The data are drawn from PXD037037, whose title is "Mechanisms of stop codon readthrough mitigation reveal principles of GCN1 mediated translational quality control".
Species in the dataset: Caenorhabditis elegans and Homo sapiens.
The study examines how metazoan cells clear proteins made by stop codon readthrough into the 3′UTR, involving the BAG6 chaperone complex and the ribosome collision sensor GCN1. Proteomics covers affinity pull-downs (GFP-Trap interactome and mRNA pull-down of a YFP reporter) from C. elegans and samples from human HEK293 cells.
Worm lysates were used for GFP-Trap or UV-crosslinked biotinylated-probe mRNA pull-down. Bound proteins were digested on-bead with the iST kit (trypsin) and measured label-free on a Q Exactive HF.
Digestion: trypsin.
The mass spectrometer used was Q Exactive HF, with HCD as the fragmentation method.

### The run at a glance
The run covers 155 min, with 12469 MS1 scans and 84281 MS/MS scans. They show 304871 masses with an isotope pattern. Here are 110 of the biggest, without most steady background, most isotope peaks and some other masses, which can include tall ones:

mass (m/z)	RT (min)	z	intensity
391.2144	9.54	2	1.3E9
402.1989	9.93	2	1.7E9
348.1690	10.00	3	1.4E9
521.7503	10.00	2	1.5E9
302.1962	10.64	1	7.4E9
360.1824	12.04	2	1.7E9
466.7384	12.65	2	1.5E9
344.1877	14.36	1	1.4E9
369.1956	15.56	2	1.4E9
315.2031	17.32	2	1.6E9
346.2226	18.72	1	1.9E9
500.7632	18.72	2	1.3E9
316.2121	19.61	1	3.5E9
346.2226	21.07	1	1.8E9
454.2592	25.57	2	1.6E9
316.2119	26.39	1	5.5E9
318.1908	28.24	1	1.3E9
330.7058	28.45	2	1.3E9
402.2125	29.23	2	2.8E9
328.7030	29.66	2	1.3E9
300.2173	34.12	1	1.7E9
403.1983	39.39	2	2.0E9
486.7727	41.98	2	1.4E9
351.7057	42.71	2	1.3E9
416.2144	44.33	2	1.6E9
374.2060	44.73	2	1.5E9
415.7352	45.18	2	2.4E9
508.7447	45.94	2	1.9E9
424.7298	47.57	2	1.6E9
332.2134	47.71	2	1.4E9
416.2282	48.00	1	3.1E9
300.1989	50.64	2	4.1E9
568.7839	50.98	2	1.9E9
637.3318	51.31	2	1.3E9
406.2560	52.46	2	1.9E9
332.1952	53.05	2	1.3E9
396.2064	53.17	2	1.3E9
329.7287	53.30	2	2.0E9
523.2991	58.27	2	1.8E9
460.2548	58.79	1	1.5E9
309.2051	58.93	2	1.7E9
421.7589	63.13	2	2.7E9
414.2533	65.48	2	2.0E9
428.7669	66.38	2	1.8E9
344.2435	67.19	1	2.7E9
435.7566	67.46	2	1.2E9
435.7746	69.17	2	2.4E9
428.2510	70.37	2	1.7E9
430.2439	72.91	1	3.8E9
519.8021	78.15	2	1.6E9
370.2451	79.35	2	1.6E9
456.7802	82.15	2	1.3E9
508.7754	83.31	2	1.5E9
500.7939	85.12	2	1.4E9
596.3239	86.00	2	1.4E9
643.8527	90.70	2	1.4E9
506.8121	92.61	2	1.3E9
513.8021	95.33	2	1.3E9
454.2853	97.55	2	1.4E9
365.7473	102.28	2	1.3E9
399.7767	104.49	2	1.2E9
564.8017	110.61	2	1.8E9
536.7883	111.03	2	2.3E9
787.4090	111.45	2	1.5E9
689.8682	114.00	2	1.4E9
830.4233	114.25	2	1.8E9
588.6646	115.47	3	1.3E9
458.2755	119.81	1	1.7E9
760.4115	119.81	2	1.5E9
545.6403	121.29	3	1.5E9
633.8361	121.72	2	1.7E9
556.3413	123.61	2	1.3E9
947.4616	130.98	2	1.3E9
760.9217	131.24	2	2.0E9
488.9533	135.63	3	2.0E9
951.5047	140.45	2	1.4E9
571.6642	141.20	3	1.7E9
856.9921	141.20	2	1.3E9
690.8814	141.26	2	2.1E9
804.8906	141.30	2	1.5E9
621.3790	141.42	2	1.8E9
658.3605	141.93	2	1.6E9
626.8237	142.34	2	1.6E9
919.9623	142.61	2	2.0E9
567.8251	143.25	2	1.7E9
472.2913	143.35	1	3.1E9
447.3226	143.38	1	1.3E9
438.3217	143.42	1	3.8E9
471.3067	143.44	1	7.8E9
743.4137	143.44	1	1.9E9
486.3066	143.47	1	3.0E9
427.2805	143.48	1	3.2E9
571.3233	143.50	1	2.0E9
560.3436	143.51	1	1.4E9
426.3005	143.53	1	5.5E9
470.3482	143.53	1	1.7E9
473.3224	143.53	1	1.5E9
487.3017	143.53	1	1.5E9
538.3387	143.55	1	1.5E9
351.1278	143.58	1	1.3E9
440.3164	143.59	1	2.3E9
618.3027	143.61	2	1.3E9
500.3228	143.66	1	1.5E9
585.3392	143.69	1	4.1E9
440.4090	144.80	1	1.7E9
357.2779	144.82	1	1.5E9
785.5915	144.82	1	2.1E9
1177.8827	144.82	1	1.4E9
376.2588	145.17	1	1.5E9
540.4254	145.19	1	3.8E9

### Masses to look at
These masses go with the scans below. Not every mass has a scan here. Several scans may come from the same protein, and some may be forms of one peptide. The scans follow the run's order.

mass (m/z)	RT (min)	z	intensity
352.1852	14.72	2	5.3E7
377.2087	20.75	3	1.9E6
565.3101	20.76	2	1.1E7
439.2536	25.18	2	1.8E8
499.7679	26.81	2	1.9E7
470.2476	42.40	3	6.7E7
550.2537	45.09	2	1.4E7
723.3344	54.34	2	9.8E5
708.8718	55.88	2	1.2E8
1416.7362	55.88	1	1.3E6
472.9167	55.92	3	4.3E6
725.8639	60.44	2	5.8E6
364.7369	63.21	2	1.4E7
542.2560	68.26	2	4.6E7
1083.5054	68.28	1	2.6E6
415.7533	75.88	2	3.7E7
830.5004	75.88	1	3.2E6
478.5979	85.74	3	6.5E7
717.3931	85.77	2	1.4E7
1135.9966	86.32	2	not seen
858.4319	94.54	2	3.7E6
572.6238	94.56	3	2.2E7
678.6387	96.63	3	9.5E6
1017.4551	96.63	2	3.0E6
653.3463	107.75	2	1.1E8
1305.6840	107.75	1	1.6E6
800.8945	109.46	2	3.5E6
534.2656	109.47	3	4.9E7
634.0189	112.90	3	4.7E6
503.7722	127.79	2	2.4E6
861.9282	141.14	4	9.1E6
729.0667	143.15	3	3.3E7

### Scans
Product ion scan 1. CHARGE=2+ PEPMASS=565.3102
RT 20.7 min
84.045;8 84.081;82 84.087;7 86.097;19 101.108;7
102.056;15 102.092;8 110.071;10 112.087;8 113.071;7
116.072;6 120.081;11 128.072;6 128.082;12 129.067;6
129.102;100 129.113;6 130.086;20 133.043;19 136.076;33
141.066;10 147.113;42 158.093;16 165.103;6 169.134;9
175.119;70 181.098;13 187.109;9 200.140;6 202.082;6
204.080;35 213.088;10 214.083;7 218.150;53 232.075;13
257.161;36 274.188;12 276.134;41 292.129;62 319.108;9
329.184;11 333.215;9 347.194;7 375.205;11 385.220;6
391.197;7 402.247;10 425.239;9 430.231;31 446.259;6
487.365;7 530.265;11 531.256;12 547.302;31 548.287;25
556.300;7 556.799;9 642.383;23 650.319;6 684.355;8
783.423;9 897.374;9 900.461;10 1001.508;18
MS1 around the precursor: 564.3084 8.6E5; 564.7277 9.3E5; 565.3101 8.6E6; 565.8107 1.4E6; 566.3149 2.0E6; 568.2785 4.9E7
Assignments: y1 +K at 147.113, y2 +A at 218.150, y3 +E at 347.194, y4 +V at 446.259, y6 +PV at 642.383, y8 +EE at 900.461, y9 +T at 1001.508, b6 at 684.355, b7 +V at 783.423, y1-H2O at 129.102, y1-NH3 at 130.086, y2-H2O at 200.140, y3-H2O at 329.184, a1 at 101.108, parent-H2O^2 at 556.300, parent-NH3^2 at 556.799, internal-EPVV at 425.239, E-H2O immonium at 84.045, K-NH3 immonium at 84.081, E immonium at 102.056
What it could be:
- KTEEPVVEAK - 0.99

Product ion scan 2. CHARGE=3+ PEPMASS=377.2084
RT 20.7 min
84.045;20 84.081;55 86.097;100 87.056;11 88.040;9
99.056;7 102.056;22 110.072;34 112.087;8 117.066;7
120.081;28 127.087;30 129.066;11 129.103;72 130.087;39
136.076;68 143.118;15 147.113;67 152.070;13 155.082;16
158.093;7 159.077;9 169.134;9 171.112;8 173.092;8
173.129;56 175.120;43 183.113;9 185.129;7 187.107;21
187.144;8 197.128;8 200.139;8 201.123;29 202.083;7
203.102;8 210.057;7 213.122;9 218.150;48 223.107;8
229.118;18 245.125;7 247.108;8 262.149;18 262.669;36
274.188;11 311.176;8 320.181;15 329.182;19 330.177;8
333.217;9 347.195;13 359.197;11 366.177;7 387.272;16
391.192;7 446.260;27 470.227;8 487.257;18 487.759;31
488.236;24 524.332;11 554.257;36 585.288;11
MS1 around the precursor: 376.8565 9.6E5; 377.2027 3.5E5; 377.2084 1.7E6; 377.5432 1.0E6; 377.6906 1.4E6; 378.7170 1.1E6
The same neutral mass as scan 1, at another charge and at about the same time. Recurring here: scan 1's y1, y2, y3 and y4.
Assignments: y1 +K at 147.113, y2 +A at 218.150, y3 +E at 347.195, y4 +V at 446.260, b3 +KTE at 359.197, b4 +E at 488.236, b5 +P at 585.288, y1-H2O at 129.103, y1-NH3 at 130.087, y2-H2O at 200.139, y2-NH3 at 201.123, y3-H2O at 329.182, b2-NH3 at 213.122, b4-H2O at 470.227, E-H2O immonium at 84.045, K-NH3 immonium at 84.081, E immonium at 102.056
What it could be:
- KTEEPVVEAK - 0.99

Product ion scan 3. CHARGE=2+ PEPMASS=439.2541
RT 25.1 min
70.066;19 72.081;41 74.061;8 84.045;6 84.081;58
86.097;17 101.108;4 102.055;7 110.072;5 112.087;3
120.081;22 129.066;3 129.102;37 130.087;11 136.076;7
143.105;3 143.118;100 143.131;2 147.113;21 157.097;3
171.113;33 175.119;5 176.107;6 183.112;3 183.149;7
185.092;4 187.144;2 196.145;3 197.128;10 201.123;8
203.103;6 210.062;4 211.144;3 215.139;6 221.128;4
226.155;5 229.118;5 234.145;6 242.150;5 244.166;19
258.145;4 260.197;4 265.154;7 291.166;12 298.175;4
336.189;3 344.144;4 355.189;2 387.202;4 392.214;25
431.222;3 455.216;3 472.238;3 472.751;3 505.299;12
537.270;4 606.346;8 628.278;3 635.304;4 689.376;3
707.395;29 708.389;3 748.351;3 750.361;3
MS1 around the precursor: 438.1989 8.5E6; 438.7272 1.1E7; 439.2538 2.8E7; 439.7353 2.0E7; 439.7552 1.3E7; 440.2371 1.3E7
Assignments: y1 +K at 147.113, y2 +S at 234.145, y3 +G at 291.166, y4 +T at 392.214, y5 +I at 505.299, y6 +T at 606.346, y7 +T at 707.395, b2 +AV at 171.113, y1-H2O at 129.102, y1-NH3 at 130.087, a2 at 143.118, a3 at 244.166, internal-VT-H2O at 183.112, internal-TT-H2O at 185.092, internal-TI-CO at 187.144, internal-TI-H2O at 197.128, internal-VT at 201.123, internal-TT at 203.103, internal-TI at 215.139, V immonium at 72.081, T immonium at 74.061, K-NH3 immonium at 84.081, L/I immonium at 86.097, K immonium at 101.108
What it could be:
- AVTTITGSK - 0.99

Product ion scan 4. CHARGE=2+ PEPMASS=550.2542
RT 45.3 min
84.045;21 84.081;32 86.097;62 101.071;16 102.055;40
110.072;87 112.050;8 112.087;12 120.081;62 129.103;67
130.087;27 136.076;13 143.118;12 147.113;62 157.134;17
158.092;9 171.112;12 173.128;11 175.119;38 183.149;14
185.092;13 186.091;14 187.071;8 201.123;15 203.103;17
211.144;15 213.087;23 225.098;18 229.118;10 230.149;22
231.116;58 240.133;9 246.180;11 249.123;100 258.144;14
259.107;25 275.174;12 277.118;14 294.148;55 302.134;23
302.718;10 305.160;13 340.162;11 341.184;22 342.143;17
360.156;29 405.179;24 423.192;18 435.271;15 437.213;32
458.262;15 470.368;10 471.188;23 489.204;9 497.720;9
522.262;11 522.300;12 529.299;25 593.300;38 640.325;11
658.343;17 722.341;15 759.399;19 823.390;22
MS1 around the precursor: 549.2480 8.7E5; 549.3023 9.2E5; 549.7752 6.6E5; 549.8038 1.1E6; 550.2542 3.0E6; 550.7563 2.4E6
Assignments: y1 +K at 147.113, y2 +M(ox) at 294.148, y3 +E at 423.192, y4 +V at 522.262, y5 +A at 593.300, y6 +E at 722.341, y7 +T at 823.390, b2 +EF at 277.118, y1-H2O at 129.103, y1-NH3 at 130.087, y2-CH4SO at 230.149, y3-H2O at 405.179, y4-CH4SO at 458.262, y5-CH4SO at 529.299, y6-CH4SO at 658.343, b2-H2O at 259.107, b3-H2O at 360.156, b4-H2O at 489.204, a1 at 102.055, a2 at 249.123, internal-TEA at 302.134, E-H2O immonium at 84.045, K-NH3 immonium at 84.081, F immonium at 120.081
What it could be:
- EFTEAVEM(ox)K - 0.99

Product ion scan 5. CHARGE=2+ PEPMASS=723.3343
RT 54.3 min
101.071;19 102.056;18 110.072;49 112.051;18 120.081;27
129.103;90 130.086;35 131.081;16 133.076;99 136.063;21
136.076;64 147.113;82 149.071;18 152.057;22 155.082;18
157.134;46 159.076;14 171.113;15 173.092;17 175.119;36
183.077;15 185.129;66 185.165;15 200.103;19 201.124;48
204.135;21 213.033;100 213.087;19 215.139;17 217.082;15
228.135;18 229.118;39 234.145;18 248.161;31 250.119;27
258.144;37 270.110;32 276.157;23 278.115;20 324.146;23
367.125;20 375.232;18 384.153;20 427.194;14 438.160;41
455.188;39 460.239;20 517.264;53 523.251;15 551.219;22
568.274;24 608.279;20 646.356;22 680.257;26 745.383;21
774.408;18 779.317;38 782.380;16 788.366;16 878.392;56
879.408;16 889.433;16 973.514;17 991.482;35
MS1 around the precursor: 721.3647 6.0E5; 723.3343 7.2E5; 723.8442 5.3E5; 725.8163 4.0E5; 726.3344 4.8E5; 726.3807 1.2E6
Assignments: y1 +K at 147.113, y2 +E at 276.157, y4 +C(cam)D at 551.219, y5 +E at 680.257, y6 +V at 779.317, y7 +V at 878.392, y8 +I at 991.482, b2 +PG at 155.082, b3 +D at 270.110, b4 +N at 384.153, b5 +A at 455.188, b6 +I at 568.274, y1-H2O at 129.103, y1-NH3 at 130.086, y2-H2O at 258.144, y9-NH3^2 at 523.251, b4-NH3 at 367.125, b5-NH3 at 438.160, a5 at 427.194, E immonium at 102.056
What it could be:
- PGDNAIVVEC(cam)DEK - 0.99

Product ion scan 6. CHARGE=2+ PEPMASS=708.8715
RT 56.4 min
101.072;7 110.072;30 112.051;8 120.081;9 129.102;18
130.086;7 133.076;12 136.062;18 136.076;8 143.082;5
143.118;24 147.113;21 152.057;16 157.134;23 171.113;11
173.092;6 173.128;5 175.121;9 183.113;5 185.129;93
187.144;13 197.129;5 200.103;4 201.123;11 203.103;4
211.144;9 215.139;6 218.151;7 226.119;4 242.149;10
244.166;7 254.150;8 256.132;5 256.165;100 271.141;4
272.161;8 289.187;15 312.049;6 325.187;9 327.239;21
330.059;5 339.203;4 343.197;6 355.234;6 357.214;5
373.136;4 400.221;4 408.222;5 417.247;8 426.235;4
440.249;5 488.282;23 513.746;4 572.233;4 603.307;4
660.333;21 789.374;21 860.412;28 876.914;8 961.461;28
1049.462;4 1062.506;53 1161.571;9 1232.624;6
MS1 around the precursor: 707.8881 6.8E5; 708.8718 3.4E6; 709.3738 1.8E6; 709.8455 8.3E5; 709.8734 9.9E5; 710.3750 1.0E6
Assignments: y1 +K at 147.113, y2 +A at 218.151, y3 +A at 289.187, y4 +Q at 417.247, y5 +A at 488.282, y6 +D at 603.307, y7 +G at 660.333, y8 +E at 789.374, y9 +A at 860.412, y10 +T at 961.461, y11 +T at 1062.506, y12 +V at 1161.571, b2 +IA at 185.129, b3 +A at 256.165, b4 +V at 355.234, y1-H2O at 129.102, y1-NH3 at 130.086, y2-NH3 at 201.123, y3-NH3 at 272.161, y4-NH3 at 400.221, a2 at 157.134, a4 at 327.239, internal-AA at 143.082, internal-AV-CO at 143.118, internal-AV at 171.113, internal-TA at 173.092, internal-AQ at 200.103, internal-TT at 203.103, internal-AAV at 242.149, internal-AQA at 271.141, internal-AAVT at 343.197, internal-AEGD at 373.136, Q immonium at 101.072
What it could be:
- IAAVTTAEGDAQAAK - 0.99

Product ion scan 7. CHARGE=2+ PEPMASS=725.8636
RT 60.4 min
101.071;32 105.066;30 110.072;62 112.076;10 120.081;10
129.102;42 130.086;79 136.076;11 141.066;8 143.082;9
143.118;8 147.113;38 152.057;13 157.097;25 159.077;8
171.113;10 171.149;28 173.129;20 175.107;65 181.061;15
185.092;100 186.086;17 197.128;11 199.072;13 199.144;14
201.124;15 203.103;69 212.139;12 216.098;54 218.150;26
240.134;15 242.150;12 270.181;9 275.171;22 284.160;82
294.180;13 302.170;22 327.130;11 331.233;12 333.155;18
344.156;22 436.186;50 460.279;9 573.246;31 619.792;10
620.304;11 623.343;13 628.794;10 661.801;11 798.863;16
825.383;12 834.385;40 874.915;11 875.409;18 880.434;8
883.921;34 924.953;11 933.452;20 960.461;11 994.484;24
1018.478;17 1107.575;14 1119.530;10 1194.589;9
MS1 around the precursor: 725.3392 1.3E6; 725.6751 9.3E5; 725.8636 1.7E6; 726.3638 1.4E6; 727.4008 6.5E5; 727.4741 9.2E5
Assignments: y1 +K at 147.113, y2 +A at 218.150, y3 +I at 331.233, y4 +E at 460.279, y5 +Y at 623.343, y7 +EQ at 880.434, y8 +N at 994.484, y9 +L at 1107.575, b2 +SQ at 216.098, b3 +Q at 344.156, y1-H2O at 129.102, y1-NH3 at 130.086, y2-NH3 at 201.124, b2-NH3 at 199.072, b3-NH3 at 327.130, Q immonium at 101.071, Y immonium at 136.076
What it could be:
- SQQLNEQYEIAK - 0.99

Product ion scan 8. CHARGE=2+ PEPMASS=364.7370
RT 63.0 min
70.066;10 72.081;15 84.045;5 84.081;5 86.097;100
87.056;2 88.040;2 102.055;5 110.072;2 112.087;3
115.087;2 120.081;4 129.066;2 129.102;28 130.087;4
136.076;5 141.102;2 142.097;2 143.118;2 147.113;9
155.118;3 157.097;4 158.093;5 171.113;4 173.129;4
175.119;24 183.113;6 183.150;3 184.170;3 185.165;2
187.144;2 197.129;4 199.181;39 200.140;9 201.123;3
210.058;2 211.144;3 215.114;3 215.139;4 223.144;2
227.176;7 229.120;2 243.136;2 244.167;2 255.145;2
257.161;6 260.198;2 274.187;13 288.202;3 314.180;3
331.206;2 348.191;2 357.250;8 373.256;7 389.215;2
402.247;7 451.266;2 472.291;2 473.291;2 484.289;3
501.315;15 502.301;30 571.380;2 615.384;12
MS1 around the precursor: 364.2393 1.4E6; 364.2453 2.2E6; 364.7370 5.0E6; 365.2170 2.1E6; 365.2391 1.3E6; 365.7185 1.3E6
Assignments: nothing assigned
What it could be: unknown

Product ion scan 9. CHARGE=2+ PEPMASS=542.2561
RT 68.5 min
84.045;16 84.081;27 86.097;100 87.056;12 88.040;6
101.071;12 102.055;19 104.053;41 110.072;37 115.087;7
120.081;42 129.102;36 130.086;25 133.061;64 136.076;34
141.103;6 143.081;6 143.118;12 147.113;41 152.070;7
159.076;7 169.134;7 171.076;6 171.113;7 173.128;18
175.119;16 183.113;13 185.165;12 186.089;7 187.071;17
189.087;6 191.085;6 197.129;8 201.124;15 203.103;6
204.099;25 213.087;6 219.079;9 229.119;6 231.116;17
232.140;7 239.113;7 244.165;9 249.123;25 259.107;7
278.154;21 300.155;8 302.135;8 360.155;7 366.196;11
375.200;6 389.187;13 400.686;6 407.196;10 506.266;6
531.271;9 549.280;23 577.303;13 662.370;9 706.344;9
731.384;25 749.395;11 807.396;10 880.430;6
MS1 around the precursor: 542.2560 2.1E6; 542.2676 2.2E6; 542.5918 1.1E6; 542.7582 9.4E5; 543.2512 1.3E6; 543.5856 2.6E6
Against scan 4, this peptide measures about 16.00 Da lighter. The peaks in common include scan 4's y1. Moved by the same mass: scan 4's y2 to 278.154, y3 to 407.196, y4 to 506.266, y5 to 577.303, y6 to 706.344.
Assignments: y1 +K at 147.113, y2 +M at 278.154, y3 +E at 407.196, y4 +V at 506.266, y5 +A at 577.303, y6 +E at 706.344, y7 +T at 807.396, y1-H2O at 129.102, y1-NH3 at 130.086, y3-H2O at 389.187, b2-H2O at 259.107, b3-H2O at 360.155, a1 at 102.055, a2 at 249.123, internal-EAV at 300.155, internal-TEA at 302.135, E-H2O immonium at 84.045, K-NH3 immonium at 84.081, M immonium at 104.053, F immonium at 120.081
What it could be:
- EFTEAVEMK - 0.99

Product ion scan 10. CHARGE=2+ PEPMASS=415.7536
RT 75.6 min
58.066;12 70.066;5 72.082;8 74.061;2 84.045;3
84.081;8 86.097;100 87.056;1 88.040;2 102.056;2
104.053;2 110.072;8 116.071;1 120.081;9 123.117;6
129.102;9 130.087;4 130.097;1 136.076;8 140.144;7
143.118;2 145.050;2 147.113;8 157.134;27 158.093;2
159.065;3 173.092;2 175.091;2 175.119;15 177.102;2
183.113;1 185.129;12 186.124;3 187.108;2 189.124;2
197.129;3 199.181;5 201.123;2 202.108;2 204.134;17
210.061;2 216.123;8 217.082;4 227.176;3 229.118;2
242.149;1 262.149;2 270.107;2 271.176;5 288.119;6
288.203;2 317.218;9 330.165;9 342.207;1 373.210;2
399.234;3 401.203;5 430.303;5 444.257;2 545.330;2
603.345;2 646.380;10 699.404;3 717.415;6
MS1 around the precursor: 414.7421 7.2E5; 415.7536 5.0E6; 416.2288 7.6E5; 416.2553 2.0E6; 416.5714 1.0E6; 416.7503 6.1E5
Assignments: y1 +K at 147.113, y2 +G at 204.134, y3 +L at 317.218, y4 +L at 430.303, y5 +D at 545.330, y6 +T at 646.380, y7 +A at 717.415, b2 +LA at 185.129, b4 +TD at 401.203, y1-H2O at 129.102, y1-NH3 at 130.087, y2-H2O at 186.124, y2-NH3 at 187.108, y7-H2O at 699.404, a2 at 157.134, a4 at 373.210, internal-AT at 173.092, internal-LL-CO at 199.181, internal-DL-CO at 201.123, internal-TD at 217.082, internal-LL at 227.176, internal-DL at 229.118, internal-ATD-H2O at 270.107, internal-ATD at 288.119, internal-TDL at 330.165, T immonium at 74.061, K-NH3 immonium at 84.081, L/I immonium at 86.097, D immonium at 88.040
What it could be:
- LATDLLGK - 0.99

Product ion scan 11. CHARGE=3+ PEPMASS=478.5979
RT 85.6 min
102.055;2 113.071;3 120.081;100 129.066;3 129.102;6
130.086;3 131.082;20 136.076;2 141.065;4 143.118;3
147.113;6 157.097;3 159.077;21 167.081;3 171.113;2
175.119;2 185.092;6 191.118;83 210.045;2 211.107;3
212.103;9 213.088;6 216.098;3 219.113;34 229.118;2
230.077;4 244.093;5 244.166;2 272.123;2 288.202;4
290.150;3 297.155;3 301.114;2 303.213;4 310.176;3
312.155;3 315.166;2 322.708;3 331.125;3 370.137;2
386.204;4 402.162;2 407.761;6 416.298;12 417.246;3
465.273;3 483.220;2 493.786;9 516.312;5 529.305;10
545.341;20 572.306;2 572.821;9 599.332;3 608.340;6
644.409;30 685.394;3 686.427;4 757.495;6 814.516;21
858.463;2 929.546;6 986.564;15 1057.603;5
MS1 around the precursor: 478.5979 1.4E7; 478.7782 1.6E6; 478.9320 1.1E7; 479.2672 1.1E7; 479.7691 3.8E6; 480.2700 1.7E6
Assignments: y1 +K at 147.113, y2 +R at 303.213, y3 +L at 416.298, y4 +E at 545.341, y5 +V at 644.409, y5^2 at 322.708, y6 +L at 757.495, y7 +G at 814.516, y7^2 at 407.761, y8 +D at 929.546, y8^2 at 465.273, y9 +G at 986.564, y9^2 at 493.786, y10 +A at 1057.603, y10^2 at 529.305, y11^2 +S at 572.821, y12^2 +A at 608.340, b2 +AF at 219.113, b3 +A at 290.150, y1-H2O at 129.102, y1-NH3 at 130.086, y12-H2O^2 at 599.332, a2 at 191.118, internal-AG at 129.066, internal-AS-CO at 131.082, internal-AS-H2O at 141.065, internal-GL-CO at 143.118, internal-AS at 159.077, internal-GL at 171.113, internal-VE-H2O at 211.107, internal-SAG at 216.098, internal-VE at 229.118, internal-GDG at 230.077, internal-AGD at 244.093, internal-AGDG at 301.114, internal-SAGD at 331.125, E immonium at 102.055, F immonium at 120.081
What it could be:
- AFASAGDGLVELRK - 0.99

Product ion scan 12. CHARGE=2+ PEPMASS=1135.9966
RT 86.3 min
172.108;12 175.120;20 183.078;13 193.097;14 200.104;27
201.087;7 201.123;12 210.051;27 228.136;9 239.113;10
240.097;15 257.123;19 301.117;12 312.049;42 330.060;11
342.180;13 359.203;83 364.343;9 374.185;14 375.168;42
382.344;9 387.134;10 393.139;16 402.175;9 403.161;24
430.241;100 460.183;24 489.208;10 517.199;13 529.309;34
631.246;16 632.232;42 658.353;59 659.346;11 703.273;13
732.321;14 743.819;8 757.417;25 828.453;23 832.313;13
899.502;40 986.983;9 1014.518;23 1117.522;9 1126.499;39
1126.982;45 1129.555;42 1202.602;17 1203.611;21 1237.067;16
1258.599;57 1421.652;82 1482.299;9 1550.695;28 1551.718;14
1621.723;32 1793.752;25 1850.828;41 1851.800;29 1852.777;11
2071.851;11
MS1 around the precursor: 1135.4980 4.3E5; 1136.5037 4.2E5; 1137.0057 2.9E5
Assignments: y1 +R at 175.120, y3 +PS at 359.203, y4 +A at 430.241, y5 +V at 529.309, y6 +E at 658.353, y7 +V at 757.417, y8 +A at 828.453, y9 +A at 899.502, y10 +D at 1014.518, y11 +D at 1129.555, y12 +E at 1258.599, y13 +Y at 1421.652, y14 +E at 1550.695, y15 +A at 1621.723, y17 +GD at 1793.752, y18 +G at 1850.828, b2 +QA at 200.104, b3 +G at 257.123, y3-NH3 at 342.180, b2-NH3 at 183.078, b3-H2O at 239.113, b3-NH3 at 240.097, b4-H2O at 402.175, b4-NH3 at 403.161, b5-NH3 at 460.183, b6-NH3 at 517.199, b7-H2O at 631.246, b7-NH3 at 632.232, b8-NH3 at 703.273, b9-NH3 at 832.313, a2 at 172.108, parent-H2O^2 at 1126.499, parent-NH3^2 at 1126.982, internal-AE at 201.087, internal-GGDA at 301.117, internal-YGGD at 393.139
What it could be:
- QAGYGGDAEYEDDAAVEVAPSR as its M+1 isotope - 0.99

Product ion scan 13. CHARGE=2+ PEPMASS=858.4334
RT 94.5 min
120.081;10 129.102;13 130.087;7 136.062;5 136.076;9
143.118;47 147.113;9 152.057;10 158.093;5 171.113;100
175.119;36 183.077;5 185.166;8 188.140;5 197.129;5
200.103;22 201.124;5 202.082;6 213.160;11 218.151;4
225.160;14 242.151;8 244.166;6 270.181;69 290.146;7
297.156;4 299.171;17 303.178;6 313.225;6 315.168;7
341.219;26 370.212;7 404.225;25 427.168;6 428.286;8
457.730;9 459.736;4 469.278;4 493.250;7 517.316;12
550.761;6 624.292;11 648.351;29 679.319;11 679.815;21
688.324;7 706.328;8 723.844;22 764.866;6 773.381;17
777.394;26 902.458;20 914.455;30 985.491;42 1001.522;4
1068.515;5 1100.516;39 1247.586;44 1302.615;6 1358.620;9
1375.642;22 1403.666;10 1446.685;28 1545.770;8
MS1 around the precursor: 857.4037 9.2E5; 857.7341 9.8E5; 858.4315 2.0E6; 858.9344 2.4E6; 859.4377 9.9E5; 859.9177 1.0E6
Assignments: y1 +R at 175.119, y2 +Q at 303.178, y3 +T at 404.225, y4 +I at 517.316, y5 +M at 648.351, y6 +E at 777.394, y7 +H at 914.455, y7^2 at 457.730, y8 +A at 985.491, y8^2 at 493.250, y9 +D at 1100.516, y9^2 at 550.761, y10 +F at 1247.586, y10^2 at 624.292, y11 +Q at 1375.642, y11^2 at 688.324, y12 +A at 1446.685, y12^2 at 723.844, y13^2 +V at 773.381, b2 +AV at 171.113, b3 +V at 270.181, b4 +A at 341.219, b5 +Q at 469.278, b10 at 1068.515, y1-NH3 at 158.093, y11-NH3 at 1358.620, y11-H2O^2 at 679.319, y11-NH3^2 at 679.815, y13-NH3^2 at 764.866, a2 at 143.118, a4 at 313.225, internal-AQ at 200.103, internal-VAQ at 299.171, F immonium at 120.081
What it could be:
- AVVAQFDAHEMITQR - 0.99

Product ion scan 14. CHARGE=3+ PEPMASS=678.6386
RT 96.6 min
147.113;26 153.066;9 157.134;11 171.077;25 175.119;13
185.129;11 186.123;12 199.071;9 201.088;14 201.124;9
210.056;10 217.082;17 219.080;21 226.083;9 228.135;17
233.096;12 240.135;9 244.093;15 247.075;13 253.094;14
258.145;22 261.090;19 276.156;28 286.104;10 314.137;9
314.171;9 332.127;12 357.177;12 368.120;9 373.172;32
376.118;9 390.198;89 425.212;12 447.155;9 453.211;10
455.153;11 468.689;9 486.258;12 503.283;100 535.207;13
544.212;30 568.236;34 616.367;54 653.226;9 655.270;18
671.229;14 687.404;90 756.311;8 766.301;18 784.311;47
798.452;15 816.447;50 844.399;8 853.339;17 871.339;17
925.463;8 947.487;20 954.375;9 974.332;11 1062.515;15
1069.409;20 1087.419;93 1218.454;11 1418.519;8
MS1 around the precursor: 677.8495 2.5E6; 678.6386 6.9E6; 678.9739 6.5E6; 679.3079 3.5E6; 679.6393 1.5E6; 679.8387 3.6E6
Assignments: y1 +K at 147.113, y2 +E at 276.156, y3 +N at 390.198, y4 +L at 503.283, y5 +I at 616.367, y6 +A at 687.404, y7 +E at 816.447, y8 +M at 947.487, y9 +D at 1062.515, b2 +LS at 201.124, b4 +DH at 453.211, b5 +D at 568.236, b6 +S at 655.270, b7 +E at 784.311, b8 +S at 871.339, b10 +TD at 1087.419, b10^2 at 544.212, b11 +M at 1218.454, y2-H2O at 258.145, y3-NH3 at 373.172, y4-NH3 at 486.258, b8-H2O at 853.339, b9-H2O at 954.375, b10-H2O at 1069.409, b10-H2O^2 at 535.207, a4 at 425.212, a7 at 756.311, internal-AI-CO at 157.134, internal-AI at 185.129, internal-SE-H2O at 199.071, internal-EA at 201.088, internal-SE at 217.082, internal-DM-CO at 219.080, internal-NE-H2O at 226.083, internal-LN at 228.135, internal-ME-CO at 233.096, internal-NE at 244.093, internal-DM at 247.075, internal-DH at 253.094, internal-ME at 261.090, internal-EAI at 314.171, internal-MEA at 332.127, internal-LNE at 357.177, internal-DHD at 368.120, internal-DME at 376.118, internal-DMEA at 447.155, internal-SDHD at 455.153
What it could be:
- LSDHDSESTDMEAILNEK - 0.99

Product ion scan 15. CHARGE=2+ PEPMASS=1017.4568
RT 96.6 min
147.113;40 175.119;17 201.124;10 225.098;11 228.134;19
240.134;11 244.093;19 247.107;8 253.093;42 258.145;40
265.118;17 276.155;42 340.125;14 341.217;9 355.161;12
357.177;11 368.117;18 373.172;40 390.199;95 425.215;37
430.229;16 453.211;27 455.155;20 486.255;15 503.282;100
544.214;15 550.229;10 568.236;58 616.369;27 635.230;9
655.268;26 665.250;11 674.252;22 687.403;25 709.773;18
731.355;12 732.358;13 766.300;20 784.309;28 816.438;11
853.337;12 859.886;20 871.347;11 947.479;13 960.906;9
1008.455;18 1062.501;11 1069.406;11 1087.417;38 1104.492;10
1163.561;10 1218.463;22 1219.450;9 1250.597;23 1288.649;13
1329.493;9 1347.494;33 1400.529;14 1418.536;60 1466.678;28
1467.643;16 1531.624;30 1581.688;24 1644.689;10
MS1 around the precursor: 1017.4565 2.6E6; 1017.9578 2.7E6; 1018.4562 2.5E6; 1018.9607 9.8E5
Same neutral mass as scan 14, at another charge and at about the same time. Shared peaks include scan 14's y2, y3, y4, y5, y6, y7, y8 and y9.
Assignments: y1 +K at 147.113, y2 +E at 276.155, y3 +N at 390.199, y4 +L at 503.282, y5 +I at 616.369, y6 +A at 687.403, y7 +E at 816.438, y8 +M at 947.479, y9 +D at 1062.501, y10 +T at 1163.561, y11 +S at 1250.597, y13 +SE at 1466.678, y14 +D at 1581.688, y15^2 +H at 859.886, y17^2 +SD at 960.906, b2 +LS at 201.124, b4 +DH at 453.211, b5 +D at 568.236, b6 +S at 655.268, b7 +E at 784.309, b8 +S at 871.347, b10 +TD at 1087.417, b10^2 at 544.214, b11 +M at 1218.463, b12 +E at 1347.494, b12^2 at 674.252, b13 +A at 1418.536, b13^2 at 709.773, b14 +I at 1531.624, b14^2 at 766.300, b15 +L at 1644.689, y2-H2O at 258.145, y3-NH3 at 373.172, y4-NH3 at 486.255, b5-H2O at 550.229, b8-H2O at 853.337, b10-H2O at 1069.406, b12-H2O at 1329.493, b12-H2O^2 at 665.250, b13-H2O at 1400.529, a4 at 425.215, parent-H2O^2 at 1008.455, internal-DH-CO at 225.098, internal-LN at 228.134, internal-NE at 244.093, internal-DH at 253.093, internal-SDH at 340.125, internal-ILN at 341.217, internal-LNE at 357.177, internal-DHD at 368.117, internal-SDHD at 455.155
What it could be:
- LSDHDSESTDMEAILNEK - 0.99

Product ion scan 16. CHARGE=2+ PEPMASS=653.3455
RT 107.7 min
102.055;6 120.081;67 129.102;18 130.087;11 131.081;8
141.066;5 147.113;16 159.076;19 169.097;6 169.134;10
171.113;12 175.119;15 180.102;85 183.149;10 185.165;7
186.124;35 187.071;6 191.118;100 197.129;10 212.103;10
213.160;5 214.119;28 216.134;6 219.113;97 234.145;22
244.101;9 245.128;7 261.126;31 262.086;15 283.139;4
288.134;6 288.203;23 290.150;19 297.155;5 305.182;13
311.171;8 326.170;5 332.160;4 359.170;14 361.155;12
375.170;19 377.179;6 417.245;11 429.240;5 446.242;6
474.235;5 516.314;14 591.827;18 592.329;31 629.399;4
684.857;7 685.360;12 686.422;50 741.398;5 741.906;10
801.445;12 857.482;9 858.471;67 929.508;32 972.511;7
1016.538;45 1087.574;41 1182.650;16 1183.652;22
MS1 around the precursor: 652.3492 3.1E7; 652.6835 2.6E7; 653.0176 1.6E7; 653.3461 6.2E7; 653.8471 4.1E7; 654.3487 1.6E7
Relative to scan 11, the neutral mass is about 128.10 Da lighter. Recurring here: that scan's b2 and b3. Moved by the same mass: scan 11's y2 to 175.119 (y1 here), y3 to 288.203 (y2 here), y4 to 417.245 (y3 here), y5 to 516.314 (y4 here), y6 to 629.399 (y5 here).
Assignments: y1 +R at 175.119, y2 +L at 288.203, y3 +E at 417.245, y4 +V at 516.314, y5 +L at 629.399, y6 +G at 686.422, y7 +D at 801.445, y8 +G at 858.471, y9 +A at 929.508, y10 +S at 1016.538, y11 +A at 1087.574, b2 +AF at 219.113, b3 +A at 290.150, b4 +S at 377.179, b4-H2O at 359.170, a2 at 191.118, internal-AS-CO at 131.081, internal-AS-H2O at 141.066, internal-AS at 159.076, internal-GL at 171.113, internal-LV-CO at 185.165, internal-LV at 213.160, E immonium at 102.055, F immonium at 120.081
What it could be:
- AFASAGDGLVELR - 0.99
Likely also present: IM(ox)NVIGEPIDERGPIASK, 3+, precursor 652.35. Ions: y1 at 147.113, y2 at 234.145, b2 at 261.126, y3 at 305.182, b3 at 375.170, b4 at 474.235, y8 at 857.482, y9 at 972.511, y11 at 1182.650

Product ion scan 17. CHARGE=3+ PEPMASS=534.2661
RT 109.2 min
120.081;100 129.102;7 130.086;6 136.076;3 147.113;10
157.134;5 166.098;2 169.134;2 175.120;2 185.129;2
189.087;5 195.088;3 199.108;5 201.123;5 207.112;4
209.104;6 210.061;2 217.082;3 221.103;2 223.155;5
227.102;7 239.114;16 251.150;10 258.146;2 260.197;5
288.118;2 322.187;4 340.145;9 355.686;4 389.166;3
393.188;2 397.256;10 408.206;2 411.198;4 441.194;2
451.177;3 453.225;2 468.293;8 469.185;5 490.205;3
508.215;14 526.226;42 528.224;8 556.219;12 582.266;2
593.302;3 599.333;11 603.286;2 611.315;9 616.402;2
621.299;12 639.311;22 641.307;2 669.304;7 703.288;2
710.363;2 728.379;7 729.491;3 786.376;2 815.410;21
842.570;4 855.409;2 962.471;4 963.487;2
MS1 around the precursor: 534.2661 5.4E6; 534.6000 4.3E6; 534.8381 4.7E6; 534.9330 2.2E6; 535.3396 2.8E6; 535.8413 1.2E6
Assignments: y1 +K at 147.113, y2 +I at 260.197, y3 +H at 397.256, y4 +A at 468.293, y5 +M at 599.333, y6 +E at 728.379, y7 +S at 815.410, y7^2 at 408.206, y8 +F at 962.471, b2 +HT at 239.114, b4 +TA at 411.198, b5 +D at 526.226, b6 +I at 639.311, b7 +F at 786.376, y1-H2O at 129.102, y1-NH3 at 130.086, y6-H2O at 710.363, y6-H2O^2 at 355.686, b2-H2O at 221.103, b4-H2O at 393.188, b5-H2O at 508.215, b6-H2O at 621.299, a6 at 611.315, internal-SE-CO at 189.087, internal-AH at 209.104, internal-SE at 217.082, internal-HI-CO at 223.155, internal-HI at 251.150, internal-TAD at 288.118, internal-AHI at 322.187, internal-MAH at 340.145, internal-TTAD at 389.166, internal-MAHI at 453.225, internal-EMAH at 469.185, F immonium at 120.081
What it could be:
- HTTADIFSEMAHIK - 0.99

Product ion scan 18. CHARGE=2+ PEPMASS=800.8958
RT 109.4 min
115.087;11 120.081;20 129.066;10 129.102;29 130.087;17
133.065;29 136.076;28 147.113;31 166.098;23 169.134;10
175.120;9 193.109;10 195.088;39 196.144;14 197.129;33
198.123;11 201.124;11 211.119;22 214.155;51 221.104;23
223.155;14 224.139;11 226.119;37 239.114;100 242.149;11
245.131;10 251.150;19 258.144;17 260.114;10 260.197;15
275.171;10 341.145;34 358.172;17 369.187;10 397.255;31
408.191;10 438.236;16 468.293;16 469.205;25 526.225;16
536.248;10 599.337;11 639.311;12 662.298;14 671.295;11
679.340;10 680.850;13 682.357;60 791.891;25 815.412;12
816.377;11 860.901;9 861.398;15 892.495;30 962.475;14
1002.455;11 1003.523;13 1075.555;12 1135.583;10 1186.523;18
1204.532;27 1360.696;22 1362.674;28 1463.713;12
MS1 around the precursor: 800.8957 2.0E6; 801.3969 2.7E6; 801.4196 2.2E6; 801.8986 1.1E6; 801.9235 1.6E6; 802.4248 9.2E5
The same neutral mass as scan 17, in a different charge state and at about the same time. The peaks in common include that scan's b6, y1, y2, y3, y4, y5, y7 and y8.
Assignments: y1 +K at 147.113, y2 +I at 260.197, y3 +H at 397.255, y4 +A at 468.293, y5 +M at 599.337, y7 +SE at 815.412, y8 +F at 962.475, y9 +I at 1075.555, y12 +TAD at 1362.674, y13 +T at 1463.713, b2 +HT at 239.114, b5 +TAD at 526.225, b6 +I at 639.311, b9 +FSE at 1002.455, b11 +MA at 1204.532, b12^2 +H at 671.295, y1-H2O at 129.102, y1-NH3 at 130.087, b2-H2O at 221.104, b11-H2O at 1186.523, b12-H2O^2 at 662.298, a2 at 211.119, parent-H2O^2 at 791.891, F immonium at 120.081
What it could be:
- HTTADIFSEMAHIK - 0.99
Likely also present: QLPQDQPLPFYQK, 2+, precursor 801.42. Ions: b2 at 242.149, y2 at 275.171, y3 at 438.236, y5 at 682.357, y7 at 892.495, y9 at 1135.583, y11 at 1360.696

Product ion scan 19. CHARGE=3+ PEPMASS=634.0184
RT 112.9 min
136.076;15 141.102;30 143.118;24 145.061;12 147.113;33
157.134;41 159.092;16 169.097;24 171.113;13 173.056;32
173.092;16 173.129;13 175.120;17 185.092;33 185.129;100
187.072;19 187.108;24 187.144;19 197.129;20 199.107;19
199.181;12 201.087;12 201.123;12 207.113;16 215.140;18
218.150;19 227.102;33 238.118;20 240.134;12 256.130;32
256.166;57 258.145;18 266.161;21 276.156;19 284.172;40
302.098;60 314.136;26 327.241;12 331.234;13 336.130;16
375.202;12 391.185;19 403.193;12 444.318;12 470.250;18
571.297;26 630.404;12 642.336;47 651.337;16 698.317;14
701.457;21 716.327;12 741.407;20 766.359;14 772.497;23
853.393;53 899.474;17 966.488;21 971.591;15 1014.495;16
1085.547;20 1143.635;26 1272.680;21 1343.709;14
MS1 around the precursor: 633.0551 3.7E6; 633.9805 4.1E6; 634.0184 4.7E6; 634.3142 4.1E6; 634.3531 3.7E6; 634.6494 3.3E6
Against scan 6, this peptide measures about 483.30 Da heavier. Shared peaks include scan 6's b2, b3, y1 and y2. Shifted by that mass: scan 6's y3 to 772.497 (y7 here), y5 to 971.591 (y9 here), y7 to 1143.635 (y11 here), y8 to 1272.680 (y12 here), y9 to 1343.709 (y13 here).
Assignments: y1 +K at 147.113, y2 +A at 218.150, y3 +L at 331.234, y4 +L at 444.318, y6 +AK(cm) at 701.457, y7 +A at 772.497, y9 +AQ at 971.591, y11 +GD at 1143.635, y12 +E at 1272.680, y13 +A at 1343.709, b2 +IA at 185.129, b3 +A at 256.166, y2-NH3 at 201.123, a2 at 157.134, internal-EGD at 302.098
What it could be:
- IAAVTTAEGDAQAAK(cm)LLAK - 0.75

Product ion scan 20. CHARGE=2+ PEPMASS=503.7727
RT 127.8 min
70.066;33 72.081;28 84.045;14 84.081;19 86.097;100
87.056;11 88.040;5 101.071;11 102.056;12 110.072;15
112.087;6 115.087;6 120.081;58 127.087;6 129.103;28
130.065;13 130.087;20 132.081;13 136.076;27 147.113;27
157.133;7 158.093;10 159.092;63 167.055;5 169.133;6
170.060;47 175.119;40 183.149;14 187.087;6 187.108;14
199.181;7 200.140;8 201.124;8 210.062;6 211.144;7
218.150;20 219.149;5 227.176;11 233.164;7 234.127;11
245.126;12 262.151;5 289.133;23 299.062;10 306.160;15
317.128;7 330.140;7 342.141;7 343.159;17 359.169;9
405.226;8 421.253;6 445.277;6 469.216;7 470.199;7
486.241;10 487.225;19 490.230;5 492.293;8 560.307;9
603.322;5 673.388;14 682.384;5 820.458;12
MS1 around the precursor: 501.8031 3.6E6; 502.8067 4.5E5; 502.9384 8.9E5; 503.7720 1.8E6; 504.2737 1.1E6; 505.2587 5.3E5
Assignments: y1 +K at 147.113, y2 +A at 218.150, y4 +NI at 445.277, y5 +D at 560.307, y6 +L at 673.388, y7 +F at 820.458, y1-H2O at 129.103, y1-NH3 at 130.087, y2-H2O at 200.140, y2-NH3 at 201.124, a2 at 306.160, internal-LDN at 343.159, internal-FLDN at 490.230, K-NH3 immonium at 84.081, L/I immonium at 86.097, N immonium at 87.056, D immonium at 88.040, F immonium at 120.081, W immonium at 159.092
What it could be:
- WFLDNIAK - 0.99

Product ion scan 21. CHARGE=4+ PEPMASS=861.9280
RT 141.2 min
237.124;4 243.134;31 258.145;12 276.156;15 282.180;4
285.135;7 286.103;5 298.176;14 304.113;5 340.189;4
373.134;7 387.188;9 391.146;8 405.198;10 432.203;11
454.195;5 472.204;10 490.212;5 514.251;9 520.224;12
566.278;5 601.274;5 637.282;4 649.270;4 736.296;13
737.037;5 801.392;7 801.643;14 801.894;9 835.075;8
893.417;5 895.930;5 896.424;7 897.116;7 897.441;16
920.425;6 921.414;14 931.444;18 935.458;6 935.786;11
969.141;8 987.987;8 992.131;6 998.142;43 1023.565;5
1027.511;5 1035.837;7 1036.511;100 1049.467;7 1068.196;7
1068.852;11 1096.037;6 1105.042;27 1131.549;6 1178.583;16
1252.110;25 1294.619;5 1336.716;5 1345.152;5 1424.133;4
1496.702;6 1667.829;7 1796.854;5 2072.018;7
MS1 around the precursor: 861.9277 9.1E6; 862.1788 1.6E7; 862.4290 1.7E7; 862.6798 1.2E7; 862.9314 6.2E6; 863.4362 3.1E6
Assignments: y2 +EK at 276.156, y3 +E at 405.198, y4 +D at 520.224, y5 +E at 649.270, y6 +S at 736.296, y8 +AL at 920.425, y9 +E at 1049.467, y16^2 at 895.930, y17^2 +A at 931.444, y18^2 +I at 987.987, y19 +P at 2072.018, y19^2 at 1036.511, y20^2 +H at 1105.042, y20^3 at 737.037, y21^2 +F at 1178.583, y22^2 +F at 1252.110, y22^3 at 835.075, y24^2 +SV at 1345.152, y24^3 at 897.116, y25^3 +D at 935.458, y26^3 +T at 969.141, y27^2 +S at 1496.702, y27^3 at 998.142, y28^3 +I at 1035.837, y29^3 +P at 1068.196, y29^4 at 801.392, b2 +LE at 243.134, b3 +P at 340.189, y2-H2O at 258.145, y3-H2O at 387.188, y19-H2O^2 at 1027.511, y20-H2O^2 at 1096.037, internal-PIA at 282.180, internal-FH at 285.135, internal-STD-H2O at 286.103, internal-PIS at 298.176, internal-STD at 304.113, internal-QDE at 373.134, internal-STDS at 391.146, internal-FFH at 432.203, internal-PISTD at 514.251, y29^4 iso1 at 801.643, y29^4 iso2 at 801.894, y16^2 iso1 at 896.424, y25^3 iso1 at 935.786
What it could be:
- LEPISTDSVFFHPIAATIGRQDEALSEDEEK - 0.99

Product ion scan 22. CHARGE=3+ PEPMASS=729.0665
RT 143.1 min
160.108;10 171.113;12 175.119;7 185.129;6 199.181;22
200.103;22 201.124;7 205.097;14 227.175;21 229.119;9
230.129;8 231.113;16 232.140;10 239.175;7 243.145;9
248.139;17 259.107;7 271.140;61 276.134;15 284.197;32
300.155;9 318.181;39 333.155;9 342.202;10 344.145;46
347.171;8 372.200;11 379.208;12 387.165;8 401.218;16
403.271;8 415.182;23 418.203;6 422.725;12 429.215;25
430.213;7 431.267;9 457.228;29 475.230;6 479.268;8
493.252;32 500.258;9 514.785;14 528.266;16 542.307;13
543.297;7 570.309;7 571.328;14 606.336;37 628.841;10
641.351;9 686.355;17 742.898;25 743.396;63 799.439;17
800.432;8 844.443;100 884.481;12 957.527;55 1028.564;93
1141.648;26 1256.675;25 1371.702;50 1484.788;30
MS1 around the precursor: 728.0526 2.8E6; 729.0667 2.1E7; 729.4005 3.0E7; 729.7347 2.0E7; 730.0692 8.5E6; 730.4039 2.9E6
Assignments: y1 +R at 175.119, y2 +G at 232.140, y3 +F at 379.208, y4 +N at 493.252, y5 +L at 606.336, y6 +H at 743.396, y6^2 at 372.200, y7 +T at 844.443, y7^2 at 422.725, y8 +I at 957.527, y8^2 at 479.268, y9 +A at 1028.564, y9^2 at 514.785, y10 +I at 1141.648, y10^2 at 571.328, y11 +D at 1256.675, y11^2 at 628.841, y12 +D at 1371.702, y12^2 at 686.355, y13 +L at 1484.788, y13^2 at 742.898, y14^2 +L at 799.439, b3 +AAQ at 271.140, b5 +FG at 475.230, b6-H2O at 570.309, a3 at 243.145, internal-GL at 171.113, internal-IA at 185.129, internal-LL-CO at 199.181, internal-AQ at 200.103, internal-LD-CO at 201.124, internal-FG at 205.097, internal-LL at 227.175, internal-LD at 229.119, internal-QF-CO at 248.139, internal-QF at 276.134, internal-GLL at 284.197, internal-DIA at 300.155, internal-FGL at 318.181, internal-QFG at 333.155, internal-LLD at 342.202, internal-LDD at 344.145, internal-AQF at 347.171, internal-DDIA at 415.182, internal-FGLL at 431.267, internal-LLDD at 457.228
What it could be:
- AAQFGLLLDDIAITHLNFGR - 0.99

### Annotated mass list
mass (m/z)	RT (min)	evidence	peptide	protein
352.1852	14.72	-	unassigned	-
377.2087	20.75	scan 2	KTEEPVVEAK	attf-2
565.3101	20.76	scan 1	KTEEPVVEAK	attf-2
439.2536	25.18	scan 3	AVTTITGSK	phb-1
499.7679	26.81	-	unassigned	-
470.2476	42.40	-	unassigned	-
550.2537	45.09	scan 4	EFTEAVEM(ox)K	phb-1
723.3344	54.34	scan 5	PGDNAIVVEC(cam)DEK	gly-9
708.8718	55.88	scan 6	IAAVTTAEGDAQAAK	phb-1
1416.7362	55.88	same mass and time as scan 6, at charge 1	IAAVTTAEGDAQAAK	phb-1
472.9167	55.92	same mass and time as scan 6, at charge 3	IAAVTTAEGDAQAAK	phb-1
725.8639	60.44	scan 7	SQQLNEQYEIAK	nhl-2
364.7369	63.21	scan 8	unassigned	-
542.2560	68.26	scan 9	EFTEAVEMK	phb-1
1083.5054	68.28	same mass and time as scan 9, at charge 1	EFTEAVEMK	phb-1
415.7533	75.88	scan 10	LATDLLGK	DOMON domain-containing protein (Q23031)
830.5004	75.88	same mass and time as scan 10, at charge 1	LATDLLGK	DOMON domain-containing protein (Q23031)
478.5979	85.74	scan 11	AFASAGDGLVELRK	phb-1
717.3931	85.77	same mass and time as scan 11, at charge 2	AFASAGDGLVELRK	phb-1
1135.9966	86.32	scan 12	QAGYGGDAEYEDDAAVEVAPSR as its M+1 isotope	col-139
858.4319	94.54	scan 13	AVVAQFDAHEMITQR	phb-1
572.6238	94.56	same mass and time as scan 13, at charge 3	AVVAQFDAHEMITQR	phb-1
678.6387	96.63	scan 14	LSDHDSESTDMEAILNEK	DOMON domain-containing protein (Q23031)
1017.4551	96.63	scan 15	LSDHDSESTDMEAILNEK	DOMON domain-containing protein (Q23031)
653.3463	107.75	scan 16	AFASAGDGLVELR	phb-1
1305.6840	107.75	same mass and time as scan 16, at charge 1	AFASAGDGLVELR	phb-1
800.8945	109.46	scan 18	HTTADIFSEMAHIK	col-139
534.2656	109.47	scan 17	HTTADIFSEMAHIK	col-139
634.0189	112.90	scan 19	IAAVTTAEGDAQAAK(cm)LLAK (uncertain)	phb-1, if the peptide is right
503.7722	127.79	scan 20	WFLDNIAK	gly-9
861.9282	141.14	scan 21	LEPISTDSVFFHPIAATIGRQDEALSEDEEK	DOMON domain-containing protein (Q23031)
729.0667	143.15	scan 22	AAQFGLLLDDIAITHLNFGR	phb-1

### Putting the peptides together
- Scans 3, 4, 6, 9, 11, 13, 16 and 22: 7 peptides of Mitochondrial prohibitin complex protein 1 (phb-1, Q9BKU4). These scans cover residues 78-86, 132-146, 161-189, 211-225 and 230-243 of its 275 residues. Scan 19 may belong here too.
- Scans 5 and 20: 2 peptides of Probable N-acetylgalactosaminyltransferase 9 (gly-9, Q9U2C4). These scans cover residues 432-439 and 553-565 of its 579 residues.
- Scans 10, 14, 15 and 21: 3 peptides of DOMON domain-containing protein (CELE_R09F10.8, Q23031). These scans cover residues 159-197 and 201-218 of its 372 residues.
- Scans 12, 17 and 18: 2 peptides of Nematode cuticle collagen N-terminal domain-containing protein (col-139, Q20282). These scans cover residues 55-68 and 79-100 of its 310 residues.